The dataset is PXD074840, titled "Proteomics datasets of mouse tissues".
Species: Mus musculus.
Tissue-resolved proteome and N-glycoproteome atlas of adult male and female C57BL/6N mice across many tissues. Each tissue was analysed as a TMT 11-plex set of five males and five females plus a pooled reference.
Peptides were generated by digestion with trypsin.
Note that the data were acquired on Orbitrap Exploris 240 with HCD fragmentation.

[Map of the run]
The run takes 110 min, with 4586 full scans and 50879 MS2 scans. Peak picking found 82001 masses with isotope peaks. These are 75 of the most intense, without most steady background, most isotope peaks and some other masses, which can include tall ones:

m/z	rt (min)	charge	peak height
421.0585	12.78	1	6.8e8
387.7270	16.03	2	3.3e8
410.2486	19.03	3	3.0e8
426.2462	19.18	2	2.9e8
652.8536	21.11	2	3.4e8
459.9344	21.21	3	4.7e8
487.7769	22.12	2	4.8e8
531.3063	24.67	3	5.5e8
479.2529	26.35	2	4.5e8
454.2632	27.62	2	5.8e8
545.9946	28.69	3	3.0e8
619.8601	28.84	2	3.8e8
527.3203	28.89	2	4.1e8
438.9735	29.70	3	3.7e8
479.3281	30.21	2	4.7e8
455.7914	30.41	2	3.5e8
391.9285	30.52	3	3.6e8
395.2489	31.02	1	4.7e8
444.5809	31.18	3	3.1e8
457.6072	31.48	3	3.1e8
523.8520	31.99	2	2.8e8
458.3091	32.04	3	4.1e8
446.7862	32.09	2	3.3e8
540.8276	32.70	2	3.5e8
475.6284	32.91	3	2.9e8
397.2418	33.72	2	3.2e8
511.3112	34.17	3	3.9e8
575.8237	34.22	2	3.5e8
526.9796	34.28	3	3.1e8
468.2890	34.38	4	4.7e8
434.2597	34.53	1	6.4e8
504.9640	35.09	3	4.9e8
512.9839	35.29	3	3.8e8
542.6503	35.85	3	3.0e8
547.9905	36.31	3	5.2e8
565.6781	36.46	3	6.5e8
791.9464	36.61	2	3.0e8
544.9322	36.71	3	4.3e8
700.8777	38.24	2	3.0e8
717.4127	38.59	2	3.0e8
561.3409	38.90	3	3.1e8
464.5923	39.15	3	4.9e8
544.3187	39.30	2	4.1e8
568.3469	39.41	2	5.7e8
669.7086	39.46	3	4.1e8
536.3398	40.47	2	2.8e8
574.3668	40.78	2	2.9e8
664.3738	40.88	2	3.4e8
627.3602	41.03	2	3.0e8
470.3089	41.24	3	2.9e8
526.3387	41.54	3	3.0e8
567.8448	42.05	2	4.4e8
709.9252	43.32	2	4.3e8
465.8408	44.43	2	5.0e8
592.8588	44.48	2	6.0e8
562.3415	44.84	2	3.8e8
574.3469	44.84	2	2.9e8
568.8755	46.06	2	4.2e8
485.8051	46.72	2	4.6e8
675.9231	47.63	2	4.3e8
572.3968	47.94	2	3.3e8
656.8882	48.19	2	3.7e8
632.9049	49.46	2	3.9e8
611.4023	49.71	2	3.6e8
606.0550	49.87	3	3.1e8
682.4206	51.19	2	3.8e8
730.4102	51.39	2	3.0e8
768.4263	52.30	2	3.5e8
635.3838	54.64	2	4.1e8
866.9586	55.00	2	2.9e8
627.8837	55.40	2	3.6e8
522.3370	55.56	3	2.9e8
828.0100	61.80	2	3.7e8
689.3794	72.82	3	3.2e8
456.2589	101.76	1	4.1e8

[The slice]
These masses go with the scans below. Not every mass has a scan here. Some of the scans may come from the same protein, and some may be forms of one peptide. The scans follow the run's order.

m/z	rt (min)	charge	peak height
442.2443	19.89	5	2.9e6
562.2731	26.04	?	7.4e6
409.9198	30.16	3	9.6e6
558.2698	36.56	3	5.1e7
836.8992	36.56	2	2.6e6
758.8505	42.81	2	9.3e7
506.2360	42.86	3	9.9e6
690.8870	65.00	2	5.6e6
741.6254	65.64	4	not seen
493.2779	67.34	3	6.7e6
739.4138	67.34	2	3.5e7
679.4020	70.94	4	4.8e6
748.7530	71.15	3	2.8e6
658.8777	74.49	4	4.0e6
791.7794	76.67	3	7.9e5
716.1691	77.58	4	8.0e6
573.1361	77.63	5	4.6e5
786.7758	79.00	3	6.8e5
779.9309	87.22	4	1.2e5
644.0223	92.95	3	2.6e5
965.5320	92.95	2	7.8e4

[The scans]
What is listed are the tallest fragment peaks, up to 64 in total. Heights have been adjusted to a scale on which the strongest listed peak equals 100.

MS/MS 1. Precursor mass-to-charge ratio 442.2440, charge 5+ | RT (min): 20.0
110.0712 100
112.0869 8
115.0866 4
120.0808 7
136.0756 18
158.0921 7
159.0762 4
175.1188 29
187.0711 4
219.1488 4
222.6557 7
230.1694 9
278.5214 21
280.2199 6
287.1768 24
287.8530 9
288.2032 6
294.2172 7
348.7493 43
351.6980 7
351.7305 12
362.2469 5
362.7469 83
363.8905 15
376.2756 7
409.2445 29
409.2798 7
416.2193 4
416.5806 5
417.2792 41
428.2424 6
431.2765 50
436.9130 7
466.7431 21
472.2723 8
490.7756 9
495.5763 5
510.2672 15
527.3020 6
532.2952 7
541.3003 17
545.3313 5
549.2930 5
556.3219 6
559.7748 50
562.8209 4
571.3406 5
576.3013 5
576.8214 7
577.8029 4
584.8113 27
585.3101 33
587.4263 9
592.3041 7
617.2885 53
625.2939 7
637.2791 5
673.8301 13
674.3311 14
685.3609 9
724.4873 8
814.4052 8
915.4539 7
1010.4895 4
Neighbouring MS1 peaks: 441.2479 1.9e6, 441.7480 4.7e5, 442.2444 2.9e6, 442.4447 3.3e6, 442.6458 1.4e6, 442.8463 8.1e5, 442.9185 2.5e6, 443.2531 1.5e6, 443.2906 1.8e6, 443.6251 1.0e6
Best match: [+229.1629]-K[+229.1629]HHLDGETEEERIR
P(correct): 0.99
From: Glutathione S-transferase Mu 1 (Gstm1, P10649)
Peaks accounted for: 110.0712 imm H | 112.0869 imm R-NH3 | 158.0921 y(1)-NH3+ | 159.0762 int. GE-CO | 175.1188 y(1)+ | 187.0711 int. GE | 222.6557 y(3)++ | 230.1694 cleaved tag | 287.1768 y(4)++ | 287.8530 b(3)+++ | 288.2032 y(2)+ | 294.2172 b(1)++ | 351.6980 y(5)++ | 362.7469 b(2)++ | 363.8905 b(5)+++ | 416.2193 y(6)++ | 431.2765 b(3)++ | 466.7431 y(7)++ | 545.3313 b(5)++ | 556.3219 y(4)-NH3+ | 559.7748 y(9)++ | 587.4263 b(1)+ | 617.2885 y(10)++ | 673.8301 y(11)++ | 674.3311 y(11)++ iso1 | 685.3609 y(5)-NH3+ | 724.4873 b(2)+ | 814.4052 y(6)-NH3+ | 915.4539 y(7)-NH3+

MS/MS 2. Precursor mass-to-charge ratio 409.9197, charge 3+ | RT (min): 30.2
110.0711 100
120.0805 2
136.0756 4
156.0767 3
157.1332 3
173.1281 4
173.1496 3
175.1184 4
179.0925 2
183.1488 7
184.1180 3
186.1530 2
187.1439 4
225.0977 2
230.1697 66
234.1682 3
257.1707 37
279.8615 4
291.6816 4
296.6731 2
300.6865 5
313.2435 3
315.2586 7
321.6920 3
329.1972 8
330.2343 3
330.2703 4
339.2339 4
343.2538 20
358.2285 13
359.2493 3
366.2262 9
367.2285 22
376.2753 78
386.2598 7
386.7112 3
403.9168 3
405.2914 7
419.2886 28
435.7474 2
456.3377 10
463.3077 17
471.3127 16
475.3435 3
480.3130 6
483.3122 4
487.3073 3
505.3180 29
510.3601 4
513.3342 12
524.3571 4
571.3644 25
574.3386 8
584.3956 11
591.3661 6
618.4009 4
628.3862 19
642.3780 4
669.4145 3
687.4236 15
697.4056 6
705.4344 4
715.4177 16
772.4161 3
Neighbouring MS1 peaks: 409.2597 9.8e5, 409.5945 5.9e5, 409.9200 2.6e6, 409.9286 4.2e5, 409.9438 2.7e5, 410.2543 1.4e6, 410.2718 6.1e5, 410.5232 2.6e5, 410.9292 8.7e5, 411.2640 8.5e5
Best match: [+229.1629]-LIDGSHK[+229.1629]
P(correct): 0.99
From: Glutathione S-transferase Mu 1 (Gstm1, P10649) (or a close relative)
Peaks accounted for: 110.0711 imm H | 225.0977 int. SH | 230.1697 cleaved tag | 257.1707 y(2)++ | 291.6816 y(3)-H2O++ | 300.6865 y(3)++ | 315.2586 a(1)+ | 329.1972 y(4)++ | 343.2538 b(1)+ | 359.2493 y(1)-NH3+ | 376.2753 y(1)+ | 386.7112 y(5)++ | 403.9168 precursor-H2O+++ | 456.3377 b(2)+ | 513.3342 y(2)+ | 571.3644 b(3)+ | 628.3862 b(4)+ | 687.4236 a(5)+ | 697.4056 b(5)-H2O+ | 715.4177 b(5)+ | 772.4161 y(5)+

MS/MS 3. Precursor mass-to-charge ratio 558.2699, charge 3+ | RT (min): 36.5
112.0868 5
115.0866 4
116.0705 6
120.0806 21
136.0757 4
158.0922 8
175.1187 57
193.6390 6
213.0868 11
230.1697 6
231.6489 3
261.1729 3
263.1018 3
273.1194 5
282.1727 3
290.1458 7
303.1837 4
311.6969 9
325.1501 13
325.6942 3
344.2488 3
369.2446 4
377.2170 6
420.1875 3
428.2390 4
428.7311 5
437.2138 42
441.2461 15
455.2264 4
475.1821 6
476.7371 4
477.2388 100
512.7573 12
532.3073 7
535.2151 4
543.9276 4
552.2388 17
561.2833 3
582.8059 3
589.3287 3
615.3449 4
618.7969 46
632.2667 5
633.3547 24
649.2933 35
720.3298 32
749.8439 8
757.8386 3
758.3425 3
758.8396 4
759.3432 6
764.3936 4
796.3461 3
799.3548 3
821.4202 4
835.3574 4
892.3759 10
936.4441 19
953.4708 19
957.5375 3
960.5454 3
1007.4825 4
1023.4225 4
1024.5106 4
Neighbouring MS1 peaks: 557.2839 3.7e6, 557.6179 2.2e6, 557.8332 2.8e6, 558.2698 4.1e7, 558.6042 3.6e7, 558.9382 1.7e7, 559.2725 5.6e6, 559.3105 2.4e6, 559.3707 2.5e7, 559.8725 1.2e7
Best match: [+229.1629]-RYTMGDAPDFDR
P(correct): 0.99
From: Glutathione S-transferase Mu 1 (Gstm1, P10649)
Peaks accounted for: 112.0868 imm R-NH3 | 120.0806 imm F | 136.0757 imm Y | 158.0922 y(1)-NH3+ | 175.1187 y(1)+ | 193.6390 b(1)++ | 213.0868 int. PD | 230.1697 cleaved tag | 263.1018 int. DF | 273.1194 y(2)-NH3+ | 290.1458 y(2)+ | 325.1501 y(5)++ | 325.6942 b(3)++ | 420.1875 y(3)-NH3+ | 437.2138 y(3)+ | 475.1821 int. PDFD | 477.2388 b(6)++ | 512.7573 b(7)++ | 532.3073 b(2)-NH3+ | 535.2151 y(4)-NH3+ | 552.2388 y(4)+ | 561.2833 b(8)++ | 618.7969 b(9)++ | 632.2667 y(5)-NH3+ | 633.3547 b(3)-NH3+ | 649.2933 y(5)+ | 720.3298 y(6)+ | 749.8439 b(11)++ | 764.3936 b(4)-NH3+ | 821.4202 b(5)-NH3+ | 835.3574 y(7)+ | 892.3759 y(8)+ | 936.4441 b(6)-NH3+ | 953.4708 b(6)+ | 1007.4825 b(7)-NH3+ | 1023.4225 y(9)+ | 1024.5106 b(7)+

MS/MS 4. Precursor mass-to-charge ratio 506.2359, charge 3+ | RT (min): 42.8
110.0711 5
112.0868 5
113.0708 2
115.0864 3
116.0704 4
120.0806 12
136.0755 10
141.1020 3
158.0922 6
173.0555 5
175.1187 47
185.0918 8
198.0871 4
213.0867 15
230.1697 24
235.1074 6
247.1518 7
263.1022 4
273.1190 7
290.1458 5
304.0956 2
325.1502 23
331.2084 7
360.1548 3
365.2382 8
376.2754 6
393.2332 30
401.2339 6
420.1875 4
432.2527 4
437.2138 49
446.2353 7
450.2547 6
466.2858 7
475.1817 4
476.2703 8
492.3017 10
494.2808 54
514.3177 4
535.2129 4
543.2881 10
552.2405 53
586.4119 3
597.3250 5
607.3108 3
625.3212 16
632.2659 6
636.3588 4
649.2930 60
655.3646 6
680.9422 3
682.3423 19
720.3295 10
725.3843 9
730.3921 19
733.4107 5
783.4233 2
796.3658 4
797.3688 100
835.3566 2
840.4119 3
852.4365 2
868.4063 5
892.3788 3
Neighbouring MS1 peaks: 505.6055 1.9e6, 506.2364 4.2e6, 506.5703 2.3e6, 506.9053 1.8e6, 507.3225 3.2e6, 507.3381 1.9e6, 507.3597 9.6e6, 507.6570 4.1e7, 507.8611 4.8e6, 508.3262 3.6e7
Compared with scan 3, this peptide measures about 156.10 Da lighter. The peaks in common include scan 3's y(2)+, y(3)+, y(4)+, y(5)+, y(5)++, y(6)+, y(7)+ and y(8)+. Moved by the same mass: that scan's b(6)+ to 797.3688 (b(5)+ here), b(7)+ to 868.4063 (b(6)+ here).
Best match: [+229.1629]-YTMGDAPDFDR
P(correct): 0.99
From: Glutathione S-transferase Mu 1 (Gstm1, P10649)
Peaks accounted for: 112.0868 imm R-NH3 | 120.0806 imm F | 136.0755 imm Y | 158.0922 y(1)-NH3+ | 173.0555 int. GD | 175.1187 y(1)+ | 185.0918 int. PD-CO | 213.0867 int. PD | 230.1697 cleaved tag | 235.1074 int. DF-CO | 263.1022 int. DF | 273.1190 y(2)-NH3+ | 290.1458 y(2)+ | 304.0956 int. MGD | 325.1502 y(5)++ | 360.1548 int. PDF | 365.2382 a(1)+ | 393.2332 b(1)+ | 420.1875 y(3)-NH3+ | 437.2138 y(3)+ | 466.2858 a(2)+ | 475.1817 int. PDFD | 476.2703 b(2)-H2O+ | 494.2808 b(2)+ | 535.2129 y(4)-NH3+ | 552.2405 y(4)+ | 597.3250 a(3)+ | 607.3108 b(3)-H2O+ | 625.3212 b(3)+ | 632.2659 y(5)-NH3+ | 649.2930 y(5)+ | 682.3423 b(4)+ | 720.3295 y(6)+ | 797.3688 b(5)+ | 835.3566 y(7)+ | 840.4119 a(6)+ | 868.4063 b(6)+ | 892.3788 y(8)+

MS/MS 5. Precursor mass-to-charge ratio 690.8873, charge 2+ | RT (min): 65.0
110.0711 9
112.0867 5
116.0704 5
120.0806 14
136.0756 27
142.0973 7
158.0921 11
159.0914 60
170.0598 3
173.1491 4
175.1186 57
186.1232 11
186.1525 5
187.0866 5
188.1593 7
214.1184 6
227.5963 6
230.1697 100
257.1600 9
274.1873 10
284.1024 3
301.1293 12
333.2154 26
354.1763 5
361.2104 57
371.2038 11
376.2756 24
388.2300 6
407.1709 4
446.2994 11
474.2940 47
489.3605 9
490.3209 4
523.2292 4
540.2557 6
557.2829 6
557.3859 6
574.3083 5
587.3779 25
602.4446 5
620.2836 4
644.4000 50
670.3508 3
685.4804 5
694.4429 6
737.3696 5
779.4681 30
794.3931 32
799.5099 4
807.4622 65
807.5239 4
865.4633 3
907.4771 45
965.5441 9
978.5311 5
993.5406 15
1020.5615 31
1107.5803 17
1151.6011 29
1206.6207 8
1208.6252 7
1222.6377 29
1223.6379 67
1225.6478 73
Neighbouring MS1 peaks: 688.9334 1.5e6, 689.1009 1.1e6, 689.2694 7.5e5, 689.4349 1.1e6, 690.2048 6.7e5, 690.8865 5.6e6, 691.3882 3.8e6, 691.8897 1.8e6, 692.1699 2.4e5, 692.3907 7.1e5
Best match: [+229.1629]-MILGYWNVR
P(correct): 0.99
From: Glutathione S-transferase Mu 1 (Gstm1, P10649)
Peaks accounted for: 112.0867 imm R-NH3 | 136.0756 imm Y | 158.0921 y(1)-NH3+ | 159.0914 imm W | 175.1186 y(1)+ | 186.1232 int. NV-CO | 214.1184 int. NV | 230.1697 cleaved tag | 257.1600 y(2)-NH3+ | 274.1873 y(2)+ | 301.1293 int. WN | 333.2154 a(1)+ | 361.2104 b(1)+ | 371.2038 y(3)-NH3+ | 388.2300 y(3)+ | 407.1709 int. GYW | 446.2994 a(2)+ | 474.2940 b(2)+ | 557.2829 y(4)-NH3+ | 574.3083 y(4)+ | 587.3779 b(3)+ | 644.4000 b(4)+ | 737.3696 y(5)+ | 779.4681 a(5)+ | 794.3931 y(6)+ | 807.4622 b(5)+ | 907.4771 y(7)+ | 965.5441 a(6)+ | 993.5406 b(6)+ | 1020.5615 y(8)+ | 1107.5803 b(7)+

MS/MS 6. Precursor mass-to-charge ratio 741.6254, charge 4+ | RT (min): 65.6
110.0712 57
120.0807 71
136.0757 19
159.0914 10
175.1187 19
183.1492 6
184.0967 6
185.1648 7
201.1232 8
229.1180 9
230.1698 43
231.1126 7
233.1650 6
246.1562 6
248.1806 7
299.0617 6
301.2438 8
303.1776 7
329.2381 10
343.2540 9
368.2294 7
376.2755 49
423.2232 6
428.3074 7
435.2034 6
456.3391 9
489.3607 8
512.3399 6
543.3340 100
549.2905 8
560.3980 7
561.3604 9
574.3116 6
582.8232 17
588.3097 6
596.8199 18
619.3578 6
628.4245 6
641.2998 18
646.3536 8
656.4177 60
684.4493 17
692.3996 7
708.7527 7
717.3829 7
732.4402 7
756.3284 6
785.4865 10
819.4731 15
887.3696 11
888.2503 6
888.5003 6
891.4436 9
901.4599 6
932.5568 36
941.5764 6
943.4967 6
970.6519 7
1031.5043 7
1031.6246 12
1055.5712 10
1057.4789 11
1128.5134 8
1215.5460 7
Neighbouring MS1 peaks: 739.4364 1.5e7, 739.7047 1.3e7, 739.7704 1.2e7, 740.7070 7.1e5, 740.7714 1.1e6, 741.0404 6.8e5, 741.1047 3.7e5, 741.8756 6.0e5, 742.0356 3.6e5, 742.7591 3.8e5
Best match: unknown

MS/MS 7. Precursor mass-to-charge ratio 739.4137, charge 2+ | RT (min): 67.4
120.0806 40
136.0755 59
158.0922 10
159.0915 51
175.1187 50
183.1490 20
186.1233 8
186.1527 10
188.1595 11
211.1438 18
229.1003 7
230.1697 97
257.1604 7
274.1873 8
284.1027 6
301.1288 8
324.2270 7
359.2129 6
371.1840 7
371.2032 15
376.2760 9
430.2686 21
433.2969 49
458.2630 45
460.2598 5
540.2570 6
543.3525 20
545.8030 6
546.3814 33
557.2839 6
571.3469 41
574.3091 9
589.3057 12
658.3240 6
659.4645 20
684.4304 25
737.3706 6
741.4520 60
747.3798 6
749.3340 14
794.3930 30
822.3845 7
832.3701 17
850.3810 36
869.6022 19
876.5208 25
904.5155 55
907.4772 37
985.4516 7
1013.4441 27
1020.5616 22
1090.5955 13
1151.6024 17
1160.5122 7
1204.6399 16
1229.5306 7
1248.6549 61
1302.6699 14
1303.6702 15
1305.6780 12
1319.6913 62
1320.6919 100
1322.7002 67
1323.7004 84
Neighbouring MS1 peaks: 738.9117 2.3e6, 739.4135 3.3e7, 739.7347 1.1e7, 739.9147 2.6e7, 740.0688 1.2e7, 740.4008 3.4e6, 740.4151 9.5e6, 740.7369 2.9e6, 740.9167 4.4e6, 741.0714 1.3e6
Against scan 5, this peptide measures about 97.05 Da heavier. Shared peaks include scan 5's y(1)+, y(2)+, y(4)+, y(5)+, y(6)+, y(7)+ and y(8)+. Shifted by that mass: scan 5's b(1)+ to 458.2630 (b(2)+ here), b(2)+ to 571.3469 (b(3)+ here), b(3)+ to 684.4304 (b(4)+ here), b(4)+ to 741.4520 (b(5)+ here), b(5)+ to 904.5155 (b(6)+ here).
Best match: [+229.1629]-PMILGYWNVR
P(correct): 0.99
From: Glutathione S-transferase Mu 1 (Gstm1, P10649)
Peaks accounted for: 136.0755 imm Y | 158.0922 y(1)-NH3+ | 159.0915 imm W | 175.1187 y(1)+ | 230.1697 cleaved tag | 257.1604 y(2)-NH3+ | 274.1873 y(2)+ | 371.2032 y(3)-NH3+ | 430.2686 a(2)+ | 458.2630 b(2)+ | 543.3525 a(3)+ | 557.2839 y(4)-NH3+ | 571.3469 b(3)+ | 574.3091 y(4)+ | 684.4304 b(4)+ | 737.3706 y(5)+ | 741.4520 b(5)+ | 794.3930 y(6)+ | 876.5208 a(6)+ | 904.5155 b(6)+ | 907.4772 y(7)+ | 1020.5616 y(8)+ | 1090.5955 b(7)+ | 1151.6024 y(9)+ | 1204.6399 b(8)+

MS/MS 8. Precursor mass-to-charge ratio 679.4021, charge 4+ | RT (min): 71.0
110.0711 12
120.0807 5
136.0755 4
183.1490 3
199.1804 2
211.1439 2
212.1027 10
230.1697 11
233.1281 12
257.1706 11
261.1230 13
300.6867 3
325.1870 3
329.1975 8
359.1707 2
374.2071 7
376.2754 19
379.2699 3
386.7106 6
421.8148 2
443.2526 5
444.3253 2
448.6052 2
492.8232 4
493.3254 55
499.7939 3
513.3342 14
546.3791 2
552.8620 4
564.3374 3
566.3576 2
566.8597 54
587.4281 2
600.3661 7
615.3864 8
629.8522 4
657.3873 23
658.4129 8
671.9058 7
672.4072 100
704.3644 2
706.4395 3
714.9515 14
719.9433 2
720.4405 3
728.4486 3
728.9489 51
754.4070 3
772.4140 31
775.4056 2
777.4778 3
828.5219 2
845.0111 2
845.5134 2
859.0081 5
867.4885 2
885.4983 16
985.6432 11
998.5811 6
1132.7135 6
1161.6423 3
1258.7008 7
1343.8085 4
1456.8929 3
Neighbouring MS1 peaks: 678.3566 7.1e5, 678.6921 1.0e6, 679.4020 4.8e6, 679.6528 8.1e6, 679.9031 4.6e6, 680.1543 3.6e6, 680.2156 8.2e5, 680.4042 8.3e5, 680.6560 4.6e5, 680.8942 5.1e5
Compared with scan 2, the neutral mass is about 1486.84 Da heavier. The peaks in common include that scan's y(1)+, y(2)+, y(2)++, y(3)++, y(4)++, y(5)+ and y(5)++.
Best match: [+229.1629]-K[+229.1629]LGLDFPNLPYLIDGSHK[+229.1629]
P(correct): 0.99
From: Glutathione S-transferase Mu 1 (Gstm1, P10649) (or a close relative)
Peaks accounted for: 110.0711 imm H | 120.0807 imm F | 136.0755 imm Y | 183.1490 int. LP-CO | 211.1439 int. LP | 212.1027 int. PN | 230.1697 cleaved tag | 233.1281 int. PY-CO | 257.1706 y(2)++ | 261.1230 int. PY | 300.6867 y(3)++ | 325.1870 int. PNL | 329.1975 y(4)++ | 359.1707 int. FPN | 374.2071 int. LPY | 376.2754 y(1)+ | 379.2699 b(3)++ | 386.7106 y(5)++ | 443.2526 y(6)++ | 493.3254 b(5)++ | 499.7939 y(7)++ | 513.3342 y(2)+ | 566.8597 b(6)++ | 587.4281 b(1)+ | 600.3661 y(3)+ | 615.3864 b(7)++ | 629.8522 y(9)++ | 657.3873 y(4)+ | 672.4072 b(8)++ | 719.9433 b(9)-H2O++ | 720.4405 b(9)-NH3++ | 728.9489 b(9)++ | 754.4070 y(5)-H2O+ | 772.4140 y(5)+ | 777.4778 b(10)++ | 859.0081 b(11)++ | 867.4885 y(6)-H2O+ | 885.4983 y(6)+ | 985.6432 b(5)+ | 998.5811 y(7)+ | 1132.7135 b(6)+ | 1161.6423 y(8)+ | 1258.7008 y(9)+ | 1343.8085 b(8)+ | 1456.8929 b(9)+

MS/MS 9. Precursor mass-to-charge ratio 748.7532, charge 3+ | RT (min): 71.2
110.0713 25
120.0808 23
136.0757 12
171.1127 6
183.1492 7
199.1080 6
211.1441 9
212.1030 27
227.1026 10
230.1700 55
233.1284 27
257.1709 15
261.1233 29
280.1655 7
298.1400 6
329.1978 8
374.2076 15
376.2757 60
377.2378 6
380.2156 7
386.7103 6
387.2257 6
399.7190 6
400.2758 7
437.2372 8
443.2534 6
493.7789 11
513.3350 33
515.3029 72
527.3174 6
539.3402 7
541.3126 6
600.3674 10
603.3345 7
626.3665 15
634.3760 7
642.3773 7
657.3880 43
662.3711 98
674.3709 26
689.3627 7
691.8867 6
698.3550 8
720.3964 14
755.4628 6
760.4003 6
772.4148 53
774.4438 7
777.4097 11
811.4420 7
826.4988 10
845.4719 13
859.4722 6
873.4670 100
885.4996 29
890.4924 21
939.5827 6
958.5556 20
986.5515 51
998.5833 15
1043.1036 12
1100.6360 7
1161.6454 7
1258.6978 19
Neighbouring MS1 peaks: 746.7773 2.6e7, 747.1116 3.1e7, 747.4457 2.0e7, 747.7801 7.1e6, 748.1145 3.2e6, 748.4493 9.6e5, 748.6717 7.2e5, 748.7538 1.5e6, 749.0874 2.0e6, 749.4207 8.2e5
Relative to scan 8, this peptide measures about 470.34 Da lighter. Recurring here: that scan's y(4)++, y(5)+, y(5)++, y(6)+, y(6)++, y(7)+, y(8)+ and y(9)+. Shifted by that mass: that scan's b(5)+ to 515.3029 (b(3)+ here), b(6)+ to 662.3711 (b(4)+ here), b(8)+ to 873.4670 (b(6)+ here), b(9)+ to 986.5515 (b(7)+ here).
Best match: [+229.1629]-GLDFPNLPYLIDGSHK[+229.1629]
P(correct): 0.99
From: Glutathione S-transferase Mu 1 (Gstm1, P10649) (or a close relative)
Peaks accounted for: 110.0713 imm H | 120.0808 imm F | 136.0757 imm Y | 183.1492 int. LP-CO | 211.1441 int. LP | 212.1030 int. PN | 230.1700 cleaved tag | 233.1284 int. PY-CO | 257.1709 y(2)++ | 261.1233 int. PY | 329.1978 y(4)++ | 374.2076 int. LPY | 376.2757 y(1)+ | 386.7103 y(5)++ | 400.2758 b(2)+ | 443.2534 y(6)++ | 513.3350 y(2)+ | 515.3029 b(3)+ | 600.3674 y(3)+ | 634.3760 a(4)+ | 657.3880 y(4)+ | 662.3711 b(4)+ | 772.4148 y(5)+ | 845.4719 a(6)+ | 873.4670 b(6)+ | 885.4996 y(6)+ | 958.5556 a(7)+ | 986.5515 b(7)+ | 998.5833 y(7)+ | 1161.6454 y(8)+ | 1258.6978 y(9)+

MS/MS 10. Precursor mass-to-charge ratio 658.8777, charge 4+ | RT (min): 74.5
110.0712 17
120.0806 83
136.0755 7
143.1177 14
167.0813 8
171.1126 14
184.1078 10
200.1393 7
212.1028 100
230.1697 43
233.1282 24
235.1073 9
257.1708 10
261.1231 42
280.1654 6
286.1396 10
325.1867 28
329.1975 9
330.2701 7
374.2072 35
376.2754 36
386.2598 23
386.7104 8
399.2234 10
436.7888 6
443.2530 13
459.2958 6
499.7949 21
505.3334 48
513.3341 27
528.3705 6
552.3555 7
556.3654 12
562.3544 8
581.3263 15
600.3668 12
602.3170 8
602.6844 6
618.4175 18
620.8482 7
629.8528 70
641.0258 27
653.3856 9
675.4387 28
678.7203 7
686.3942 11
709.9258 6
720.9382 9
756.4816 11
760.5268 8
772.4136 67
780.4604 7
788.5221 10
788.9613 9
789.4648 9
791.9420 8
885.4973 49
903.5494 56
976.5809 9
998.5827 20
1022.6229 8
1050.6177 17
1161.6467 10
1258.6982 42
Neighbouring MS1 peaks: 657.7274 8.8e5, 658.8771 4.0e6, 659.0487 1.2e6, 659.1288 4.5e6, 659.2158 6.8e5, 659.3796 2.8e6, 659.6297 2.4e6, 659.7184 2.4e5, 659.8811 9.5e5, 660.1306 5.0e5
Against scan 8, this peptide measures about 82.10 Da lighter. Shared peaks include scan 8's y(5)++, y(6)+, y(6)++, y(7)+, y(7)++, y(8)+, y(9)+ and y(9)++. Moved by the same mass: that scan's b(1)+ to 505.3334 (b(2)+ here), b(5)+ to 903.5494 (b(6)+ here), b(6)+ to 1050.6177 (b(7)+ here).
Best match: FK[+229.1629]LGLDFPNLPYLIDGSHK[+229.1629]
P(correct): 0.99
From: Glutathione S-transferase Mu 1 (Gstm1, P10649) (or a close relative)
Peaks accounted for: 110.0712 imm H | 120.0806 imm F | 136.0755 imm Y | 143.1177 int. LG-CO | 171.1126 int. LG | 184.1078 int. PN-CO | 212.1028 int. PN | 230.1697 cleaved tag | 233.1282 int. PY-CO | 257.1708 y(2)++ | 261.1231 int. PY | 286.1396 int. GLD | 325.1867 int. PNL | 329.1975 y(4)++ | 374.2072 int. LPY | 376.2754 y(1)+ | 386.7104 y(5)++ | 399.2234 int. LGLD | 443.2530 y(6)++ | 499.7949 y(7)++ | 505.3334 b(2)+ | 513.3341 y(2)+ | 528.3705 int. K[+229.1629]LG | 581.3263 y(8)++ | 600.3668 y(3)+ | 602.3170 int. PYLID | 618.4175 b(3)+ | 620.8482 y(9)-H2O++ | 629.8528 y(9)++ | 675.4387 b(4)+ | 686.3942 y(10)++ | 760.5268 a(5)+ | 772.4136 y(5)+ | 788.5221 b(5)+ | 791.9420 y(12)++ | 885.4973 y(6)+ | 903.5494 b(6)+ | 998.5827 y(7)+ | 1022.6229 a(7)+ | 1050.6177 b(7)+ | 1161.6467 y(8)+ | 1258.6982 y(9)+

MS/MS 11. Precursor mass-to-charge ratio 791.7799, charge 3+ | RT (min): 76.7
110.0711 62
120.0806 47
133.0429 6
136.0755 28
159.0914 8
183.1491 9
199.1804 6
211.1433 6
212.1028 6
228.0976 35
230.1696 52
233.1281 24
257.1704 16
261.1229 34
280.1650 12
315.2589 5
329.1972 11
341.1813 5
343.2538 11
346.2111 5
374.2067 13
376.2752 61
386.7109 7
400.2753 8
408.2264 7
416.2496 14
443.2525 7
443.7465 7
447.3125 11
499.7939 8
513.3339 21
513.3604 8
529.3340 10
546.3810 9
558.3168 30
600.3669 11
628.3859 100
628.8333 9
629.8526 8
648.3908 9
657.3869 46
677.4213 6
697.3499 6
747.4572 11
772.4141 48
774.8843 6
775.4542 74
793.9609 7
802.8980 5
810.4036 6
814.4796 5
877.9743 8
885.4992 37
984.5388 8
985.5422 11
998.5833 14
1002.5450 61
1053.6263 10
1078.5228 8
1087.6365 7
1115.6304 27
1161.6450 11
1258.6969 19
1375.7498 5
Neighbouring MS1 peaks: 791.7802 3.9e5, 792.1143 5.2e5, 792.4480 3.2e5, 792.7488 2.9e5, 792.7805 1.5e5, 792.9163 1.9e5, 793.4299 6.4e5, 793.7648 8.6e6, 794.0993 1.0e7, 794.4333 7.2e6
Against scan 9, this peptide measures about 129.08 Da heavier. Shared peaks include that scan's y(4)++, y(5)+, y(5)++, y(6)+, y(6)++, y(7)+, y(8)+ and y(9)+. Shifted by that mass: that scan's b(6)+ to 1002.5450 (b(7)+ here), b(7)+ to 1115.6304 (b(8)+ here).
Best match: [+229.1629]-LGLDFP[+15.9949]NLPYLIDGSHK[+229.1629]
P(correct): 0.75
From: Glutathione S-transferase Mu 1 (Gstm1, P10649) (or a close relative), if the peptide is right
Peaks accounted for: 110.0711 imm H | 120.0806 imm F | 136.0755 imm Y | 183.1491 int. LP-CO | 211.1433 int. LP | 228.0976 int. P[+15.9949]N | 230.1696 cleaved tag | 233.1281 int. FP[+15.9949]-CO | 257.1704 y(2)++ | 261.1229 int. FP[+15.9949] | 315.2589 a(1)+ | 329.1972 y(4)++ | 341.1813 int. P[+15.9949]NL | 343.2538 b(1)+ | 374.2067 int. LPY | 376.2752 y(1)+ | 386.7109 y(5)++ | 400.2753 b(2)+ | 443.2525 y(6)++ | 499.7939 y(7)++ | 513.3339 y(2)+ | 513.3604 b(3)+ | 600.3669 y(3)+ | 628.3859 b(4)+ | 629.8526 y(9)++ | 657.3869 y(4)+ | 747.4572 a(5)+ | 772.4141 y(5)+ | 775.4542 b(5)+ | 885.4992 y(6)+ | 984.5388 b(7)-H2O+ | 998.5833 y(7)+ | 1002.5450 b(7)+ | 1087.6365 a(8)+ | 1115.6304 b(8)+ | 1161.6450 y(8)+ | 1258.6969 y(9)+ | 1375.7498 b(10)+

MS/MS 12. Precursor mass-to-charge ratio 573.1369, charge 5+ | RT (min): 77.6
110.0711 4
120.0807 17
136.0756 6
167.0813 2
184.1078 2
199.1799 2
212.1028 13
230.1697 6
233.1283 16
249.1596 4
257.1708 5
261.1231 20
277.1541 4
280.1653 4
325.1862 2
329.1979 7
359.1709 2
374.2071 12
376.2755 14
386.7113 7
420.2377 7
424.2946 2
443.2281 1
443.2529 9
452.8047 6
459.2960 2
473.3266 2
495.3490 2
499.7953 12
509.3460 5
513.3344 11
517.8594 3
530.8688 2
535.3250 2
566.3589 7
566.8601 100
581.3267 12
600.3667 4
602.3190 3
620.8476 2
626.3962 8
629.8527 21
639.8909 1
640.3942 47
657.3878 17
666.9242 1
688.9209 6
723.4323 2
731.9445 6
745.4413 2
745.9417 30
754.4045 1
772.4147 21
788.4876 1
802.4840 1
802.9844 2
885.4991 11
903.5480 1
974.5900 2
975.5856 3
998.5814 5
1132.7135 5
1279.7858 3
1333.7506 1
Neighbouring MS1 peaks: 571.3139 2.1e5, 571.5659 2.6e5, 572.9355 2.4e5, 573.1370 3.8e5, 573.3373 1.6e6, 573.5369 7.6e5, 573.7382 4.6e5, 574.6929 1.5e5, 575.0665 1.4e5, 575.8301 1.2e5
Compared with scan 10, this peptide measures about 229.17 Da heavier. The peaks in common include scan 10's y(5)+, y(5)++, y(6)+, y(6)++, y(7)+, y(7)++, y(8)++ and y(9)++. Shifted by that mass: that scan's b(6)+ to 1132.7135, b(7)+ to 1279.7858.
Best match: [+229.1629]-FK[+229.1629]LGLDFPNLPYLIDGSHK[+229.1629]
P(correct): 0.99
From: Glutathione S-transferase Mu 1 (Gstm1, P10649) (or a close relative)
Peaks accounted for: 110.0711 imm H | 120.0807 imm F | 136.0756 imm Y | 184.1078 int. PN-CO | 212.1028 int. PN | 230.1697 cleaved tag | 233.1283 int. PY-CO | 249.1596 int. YL-CO | 257.1708 y(2)++ | 261.1231 int. PY | 277.1541 int. YL | 325.1862 int. PNL | 329.1979 y(4)++ | 359.1709 int. FPN | 374.2071 int. LPY | 376.2755 y(1)+ | 386.7113 y(5)++ | 420.2377 y(9)+++ | 424.2946 b(3)++ | 443.2529 y(6)++ | 452.8047 b(4)++ | 499.7953 y(7)++ | 509.3460 b(5)++ | 513.3344 y(2)+ | 566.8601 b(6)++ | 581.3267 y(8)++ | 600.3667 y(3)+ | 602.3190 int. PYLID | 620.8476 y(9)-H2O++ | 629.8527 y(9)++ | 640.3942 b(7)++ | 657.3878 y(4)+ | 688.9209 b(8)++ | 745.9417 b(9)++ | 754.4045 y(5)-H2O+ | 772.4147 y(5)+ | 802.4840 b(10)++ | 802.9844 b(10)++ iso1 | 885.4991 y(6)+ | 998.5814 y(7)+ | 1132.7135 b(6)+ | 1279.7858 b(7)+

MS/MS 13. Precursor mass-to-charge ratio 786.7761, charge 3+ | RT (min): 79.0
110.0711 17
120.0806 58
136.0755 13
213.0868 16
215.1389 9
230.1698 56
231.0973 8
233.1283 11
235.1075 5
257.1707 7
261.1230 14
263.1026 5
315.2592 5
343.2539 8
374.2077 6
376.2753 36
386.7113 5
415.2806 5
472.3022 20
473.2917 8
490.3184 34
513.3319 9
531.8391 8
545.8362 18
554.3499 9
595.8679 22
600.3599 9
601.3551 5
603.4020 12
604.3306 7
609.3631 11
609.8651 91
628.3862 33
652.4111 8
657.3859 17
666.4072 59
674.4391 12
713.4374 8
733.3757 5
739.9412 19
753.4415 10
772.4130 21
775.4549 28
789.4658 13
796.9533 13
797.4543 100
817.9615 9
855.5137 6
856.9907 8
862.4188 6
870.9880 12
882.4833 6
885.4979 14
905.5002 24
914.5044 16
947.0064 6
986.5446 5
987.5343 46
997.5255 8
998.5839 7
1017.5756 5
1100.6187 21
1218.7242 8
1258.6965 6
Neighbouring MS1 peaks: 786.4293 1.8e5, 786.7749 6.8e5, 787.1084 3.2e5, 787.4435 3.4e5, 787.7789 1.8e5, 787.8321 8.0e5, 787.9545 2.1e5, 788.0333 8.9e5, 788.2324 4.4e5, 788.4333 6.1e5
Relative to scan 9, this peptide measures about 114.07 Da heavier. Shared peaks include that scan's y(2)++, y(3)+, y(4)+, y(5)+, y(5)++, y(6)+, y(7)+ and y(9)+. Shifted by that mass: scan 9's b(6)+ to 987.5343 (b(7)+ here), b(7)+ to 1100.6187 (b(8)+ here).
Best match: [+229.1629]-LGLDFPN[+0.9840]LPYLIDGSHK[+229.1629]
P(correct): 0.98
From: Glutathione S-transferase Mu 1 (Gstm1, P10649) (or a close relative)
Peaks accounted for: 110.0711 imm H | 120.0806 imm F | 136.0755 imm Y | 230.1698 cleaved tag | 257.1707 y(2)++ | 315.2592 a(1)+ | 343.2539 b(1)+ | 374.2077 int. LPY | 376.2753 y(1)+ | 386.7113 y(5)++ | 513.3319 y(2)+ | 600.3599 y(3)+ | 628.3862 b(4)+ | 657.3859 y(4)+ | 772.4130 y(5)+ | 775.4549 b(5)+ | 885.4979 y(6)+ | 987.5343 b(7)+ | 998.5839 y(7)+ | 1100.6187 b(8)+ | 1258.6965 y(9)+

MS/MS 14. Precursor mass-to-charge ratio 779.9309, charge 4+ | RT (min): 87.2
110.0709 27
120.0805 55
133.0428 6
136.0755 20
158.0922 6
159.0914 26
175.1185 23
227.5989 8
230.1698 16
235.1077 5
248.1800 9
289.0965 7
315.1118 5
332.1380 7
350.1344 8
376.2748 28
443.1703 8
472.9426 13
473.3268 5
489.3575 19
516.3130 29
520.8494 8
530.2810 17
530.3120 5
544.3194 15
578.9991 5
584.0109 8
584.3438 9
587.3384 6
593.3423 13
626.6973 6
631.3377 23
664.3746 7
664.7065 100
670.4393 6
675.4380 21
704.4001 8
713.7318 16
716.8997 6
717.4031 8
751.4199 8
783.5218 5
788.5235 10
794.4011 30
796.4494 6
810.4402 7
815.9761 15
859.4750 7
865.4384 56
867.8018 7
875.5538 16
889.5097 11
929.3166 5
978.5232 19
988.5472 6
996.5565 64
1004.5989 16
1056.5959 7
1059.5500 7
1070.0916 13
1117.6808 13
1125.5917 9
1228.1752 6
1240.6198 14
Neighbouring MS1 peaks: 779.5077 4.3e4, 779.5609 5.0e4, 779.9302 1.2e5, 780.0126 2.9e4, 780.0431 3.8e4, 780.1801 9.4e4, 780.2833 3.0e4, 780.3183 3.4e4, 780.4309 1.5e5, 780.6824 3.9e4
Best match: [+229.1629]-RPWFAGDK[+229.1629]ITFVDFIAYDVLER
P(correct): 0.99
From: a variant or close relative of Glutathione S-transferase Mu 1 (Gstm1, P10649)
Peaks accounted for: 120.0805 imm F | 136.0755 imm Y | 158.0922 y(1)-NH3+ | 159.0914 imm W | 175.1185 y(1)+ | 230.1698 cleaved tag | 235.1077 int. AY | 350.1344 int. AYD | 472.9426 b(8)+++ | 516.3130 y(4)+ | 530.2810 b(7)++ | 530.3120 int. GDK[+229.1629] | 544.3194 b(10)+++ | 593.3423 b(11)+++ | 631.3377 y(5)+ | 664.7065 b(13)+++ | 713.7318 b(14)+++ | 751.4199 b(15)+++ | 794.4011 y(6)+ | 815.9761 b(10)++ | 865.4384 y(7)+ | 867.8018 b(18)+++ | 889.5097 b(11)++ | 978.5232 y(8)+ | 996.5565 b(13)++ | 1059.5500 b(7)+ | 1070.0916 b(14)++ | 1125.5917 y(9)+ | 1240.6198 y(10)+

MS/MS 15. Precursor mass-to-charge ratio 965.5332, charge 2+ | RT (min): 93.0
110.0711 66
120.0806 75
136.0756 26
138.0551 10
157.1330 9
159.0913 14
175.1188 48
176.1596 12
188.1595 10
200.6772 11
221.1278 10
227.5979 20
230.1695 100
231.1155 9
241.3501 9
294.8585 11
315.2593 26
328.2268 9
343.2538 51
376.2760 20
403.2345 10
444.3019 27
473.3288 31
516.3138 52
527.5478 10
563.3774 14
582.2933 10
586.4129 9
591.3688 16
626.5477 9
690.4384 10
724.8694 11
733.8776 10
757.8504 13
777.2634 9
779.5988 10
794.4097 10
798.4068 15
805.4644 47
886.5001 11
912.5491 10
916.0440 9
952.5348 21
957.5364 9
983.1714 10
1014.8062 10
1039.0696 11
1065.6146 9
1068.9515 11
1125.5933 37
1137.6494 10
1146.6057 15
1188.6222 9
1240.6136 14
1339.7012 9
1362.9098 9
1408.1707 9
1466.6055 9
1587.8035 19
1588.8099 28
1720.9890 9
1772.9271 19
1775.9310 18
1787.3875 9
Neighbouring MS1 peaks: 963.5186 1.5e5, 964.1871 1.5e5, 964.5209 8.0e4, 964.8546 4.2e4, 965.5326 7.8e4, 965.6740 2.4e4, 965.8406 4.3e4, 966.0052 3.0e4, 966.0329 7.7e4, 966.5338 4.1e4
Against scan 14, this peptide measures about 1186.64 Da lighter. The peaks in common include that scan's y(1)+, y(4)+, y(6)+, y(9)+ and y(10)+.
Best match: [+229.1629]-ITFVDFIAYDVLER
P(correct): 0.99
From: a variant or close relative of Glutathione S-transferase Mu 1 (Gstm1, P10649)
Peaks accounted for: 120.0806 imm F | 136.0756 imm Y | 175.1188 y(1)+ | 230.1695 cleaved tag | 315.2593 a(1)+ | 343.2538 b(1)+ | 444.3019 b(2)+ | 516.3138 y(4)+ | 563.3774 a(3)+ | 591.3688 b(3)+ | 690.4384 b(4)+ | 794.4097 y(6)+ | 805.4644 b(5)+ | 952.5348 b(6)+ | 1065.6146 b(7)+ | 1125.5933 y(9)+ | 1240.6136 y(10)+ | 1587.8035 y(13)+ | 1588.8099 y(13)+ iso1

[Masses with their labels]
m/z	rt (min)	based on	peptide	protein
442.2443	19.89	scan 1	[+229.1629]-K[+229.1629]HHLDGETEEERIR	Gstm1
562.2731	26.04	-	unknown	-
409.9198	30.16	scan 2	[+229.1629]-LIDGSHK[+229.1629]	Gstm1 (or a close relative)
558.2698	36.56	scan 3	[+229.1629]-RYTMGDAPDFDR	Gstm1
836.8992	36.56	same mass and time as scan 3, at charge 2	[+229.1629]-RYTMGDAPDFDR	Gstm1
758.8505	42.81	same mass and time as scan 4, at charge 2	[+229.1629]-YTMGDAPDFDR	Gstm1
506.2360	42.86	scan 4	[+229.1629]-YTMGDAPDFDR	Gstm1
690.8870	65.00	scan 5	[+229.1629]-MILGYWNVR	Gstm1
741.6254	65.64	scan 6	unknown	-
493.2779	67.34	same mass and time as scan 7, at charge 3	[+229.1629]-PMILGYWNVR	Gstm1
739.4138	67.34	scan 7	[+229.1629]-PMILGYWNVR	Gstm1
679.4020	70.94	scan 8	[+229.1629]-K[+229.1629]LGLDFPNLPYLIDGSHK[+229.1629]	Gstm1 (or a close relative)
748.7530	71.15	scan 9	[+229.1629]-GLDFPNLPYLIDGSHK[+229.1629]	Gstm1 (or a close relative)
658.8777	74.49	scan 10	FK[+229.1629]LGLDFPNLPYLIDGSHK[+229.1629]	Gstm1 (or a close relative)
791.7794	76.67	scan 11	[+229.1629]-LGLDFP[+15.9949]NLPYLIDGSHK[+229.1629] (uncertain)	Gstm1 (or a close relative), if the peptide is right
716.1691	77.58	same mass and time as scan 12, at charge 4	[+229.1629]-FK[+229.1629]LGLDFPNLPYLIDGSHK[+229.1629]	Gstm1 (or a close relative)
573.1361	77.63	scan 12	[+229.1629]-FK[+229.1629]LGLDFPNLPYLIDGSHK[+229.1629]	Gstm1 (or a close relative)
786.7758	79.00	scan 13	[+229.1629]-LGLDFPN[+0.9840]LPYLIDGSHK[+229.1629]	Gstm1 (or a close relative)
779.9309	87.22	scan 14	[+229.1629]-RPWFAGDK[+229.1629]ITFVDFIAYDVLER	a variant or close relative of Gstm1
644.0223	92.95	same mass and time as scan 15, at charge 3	[+229.1629]-ITFVDFIAYDVLER	a variant or close relative of Gstm1
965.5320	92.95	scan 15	[+229.1629]-ITFVDFIAYDVLER	a variant or close relative of Gstm1

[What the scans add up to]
- Scans 1, 2, 3, 4, 5, 7, 8, 9, 10, 12, 13, 14 and 15: 12 peptides of Glutathione S-transferase Mu 1 (Gstm1, P10649) or of its close relatives. Scan 11 may belong here too.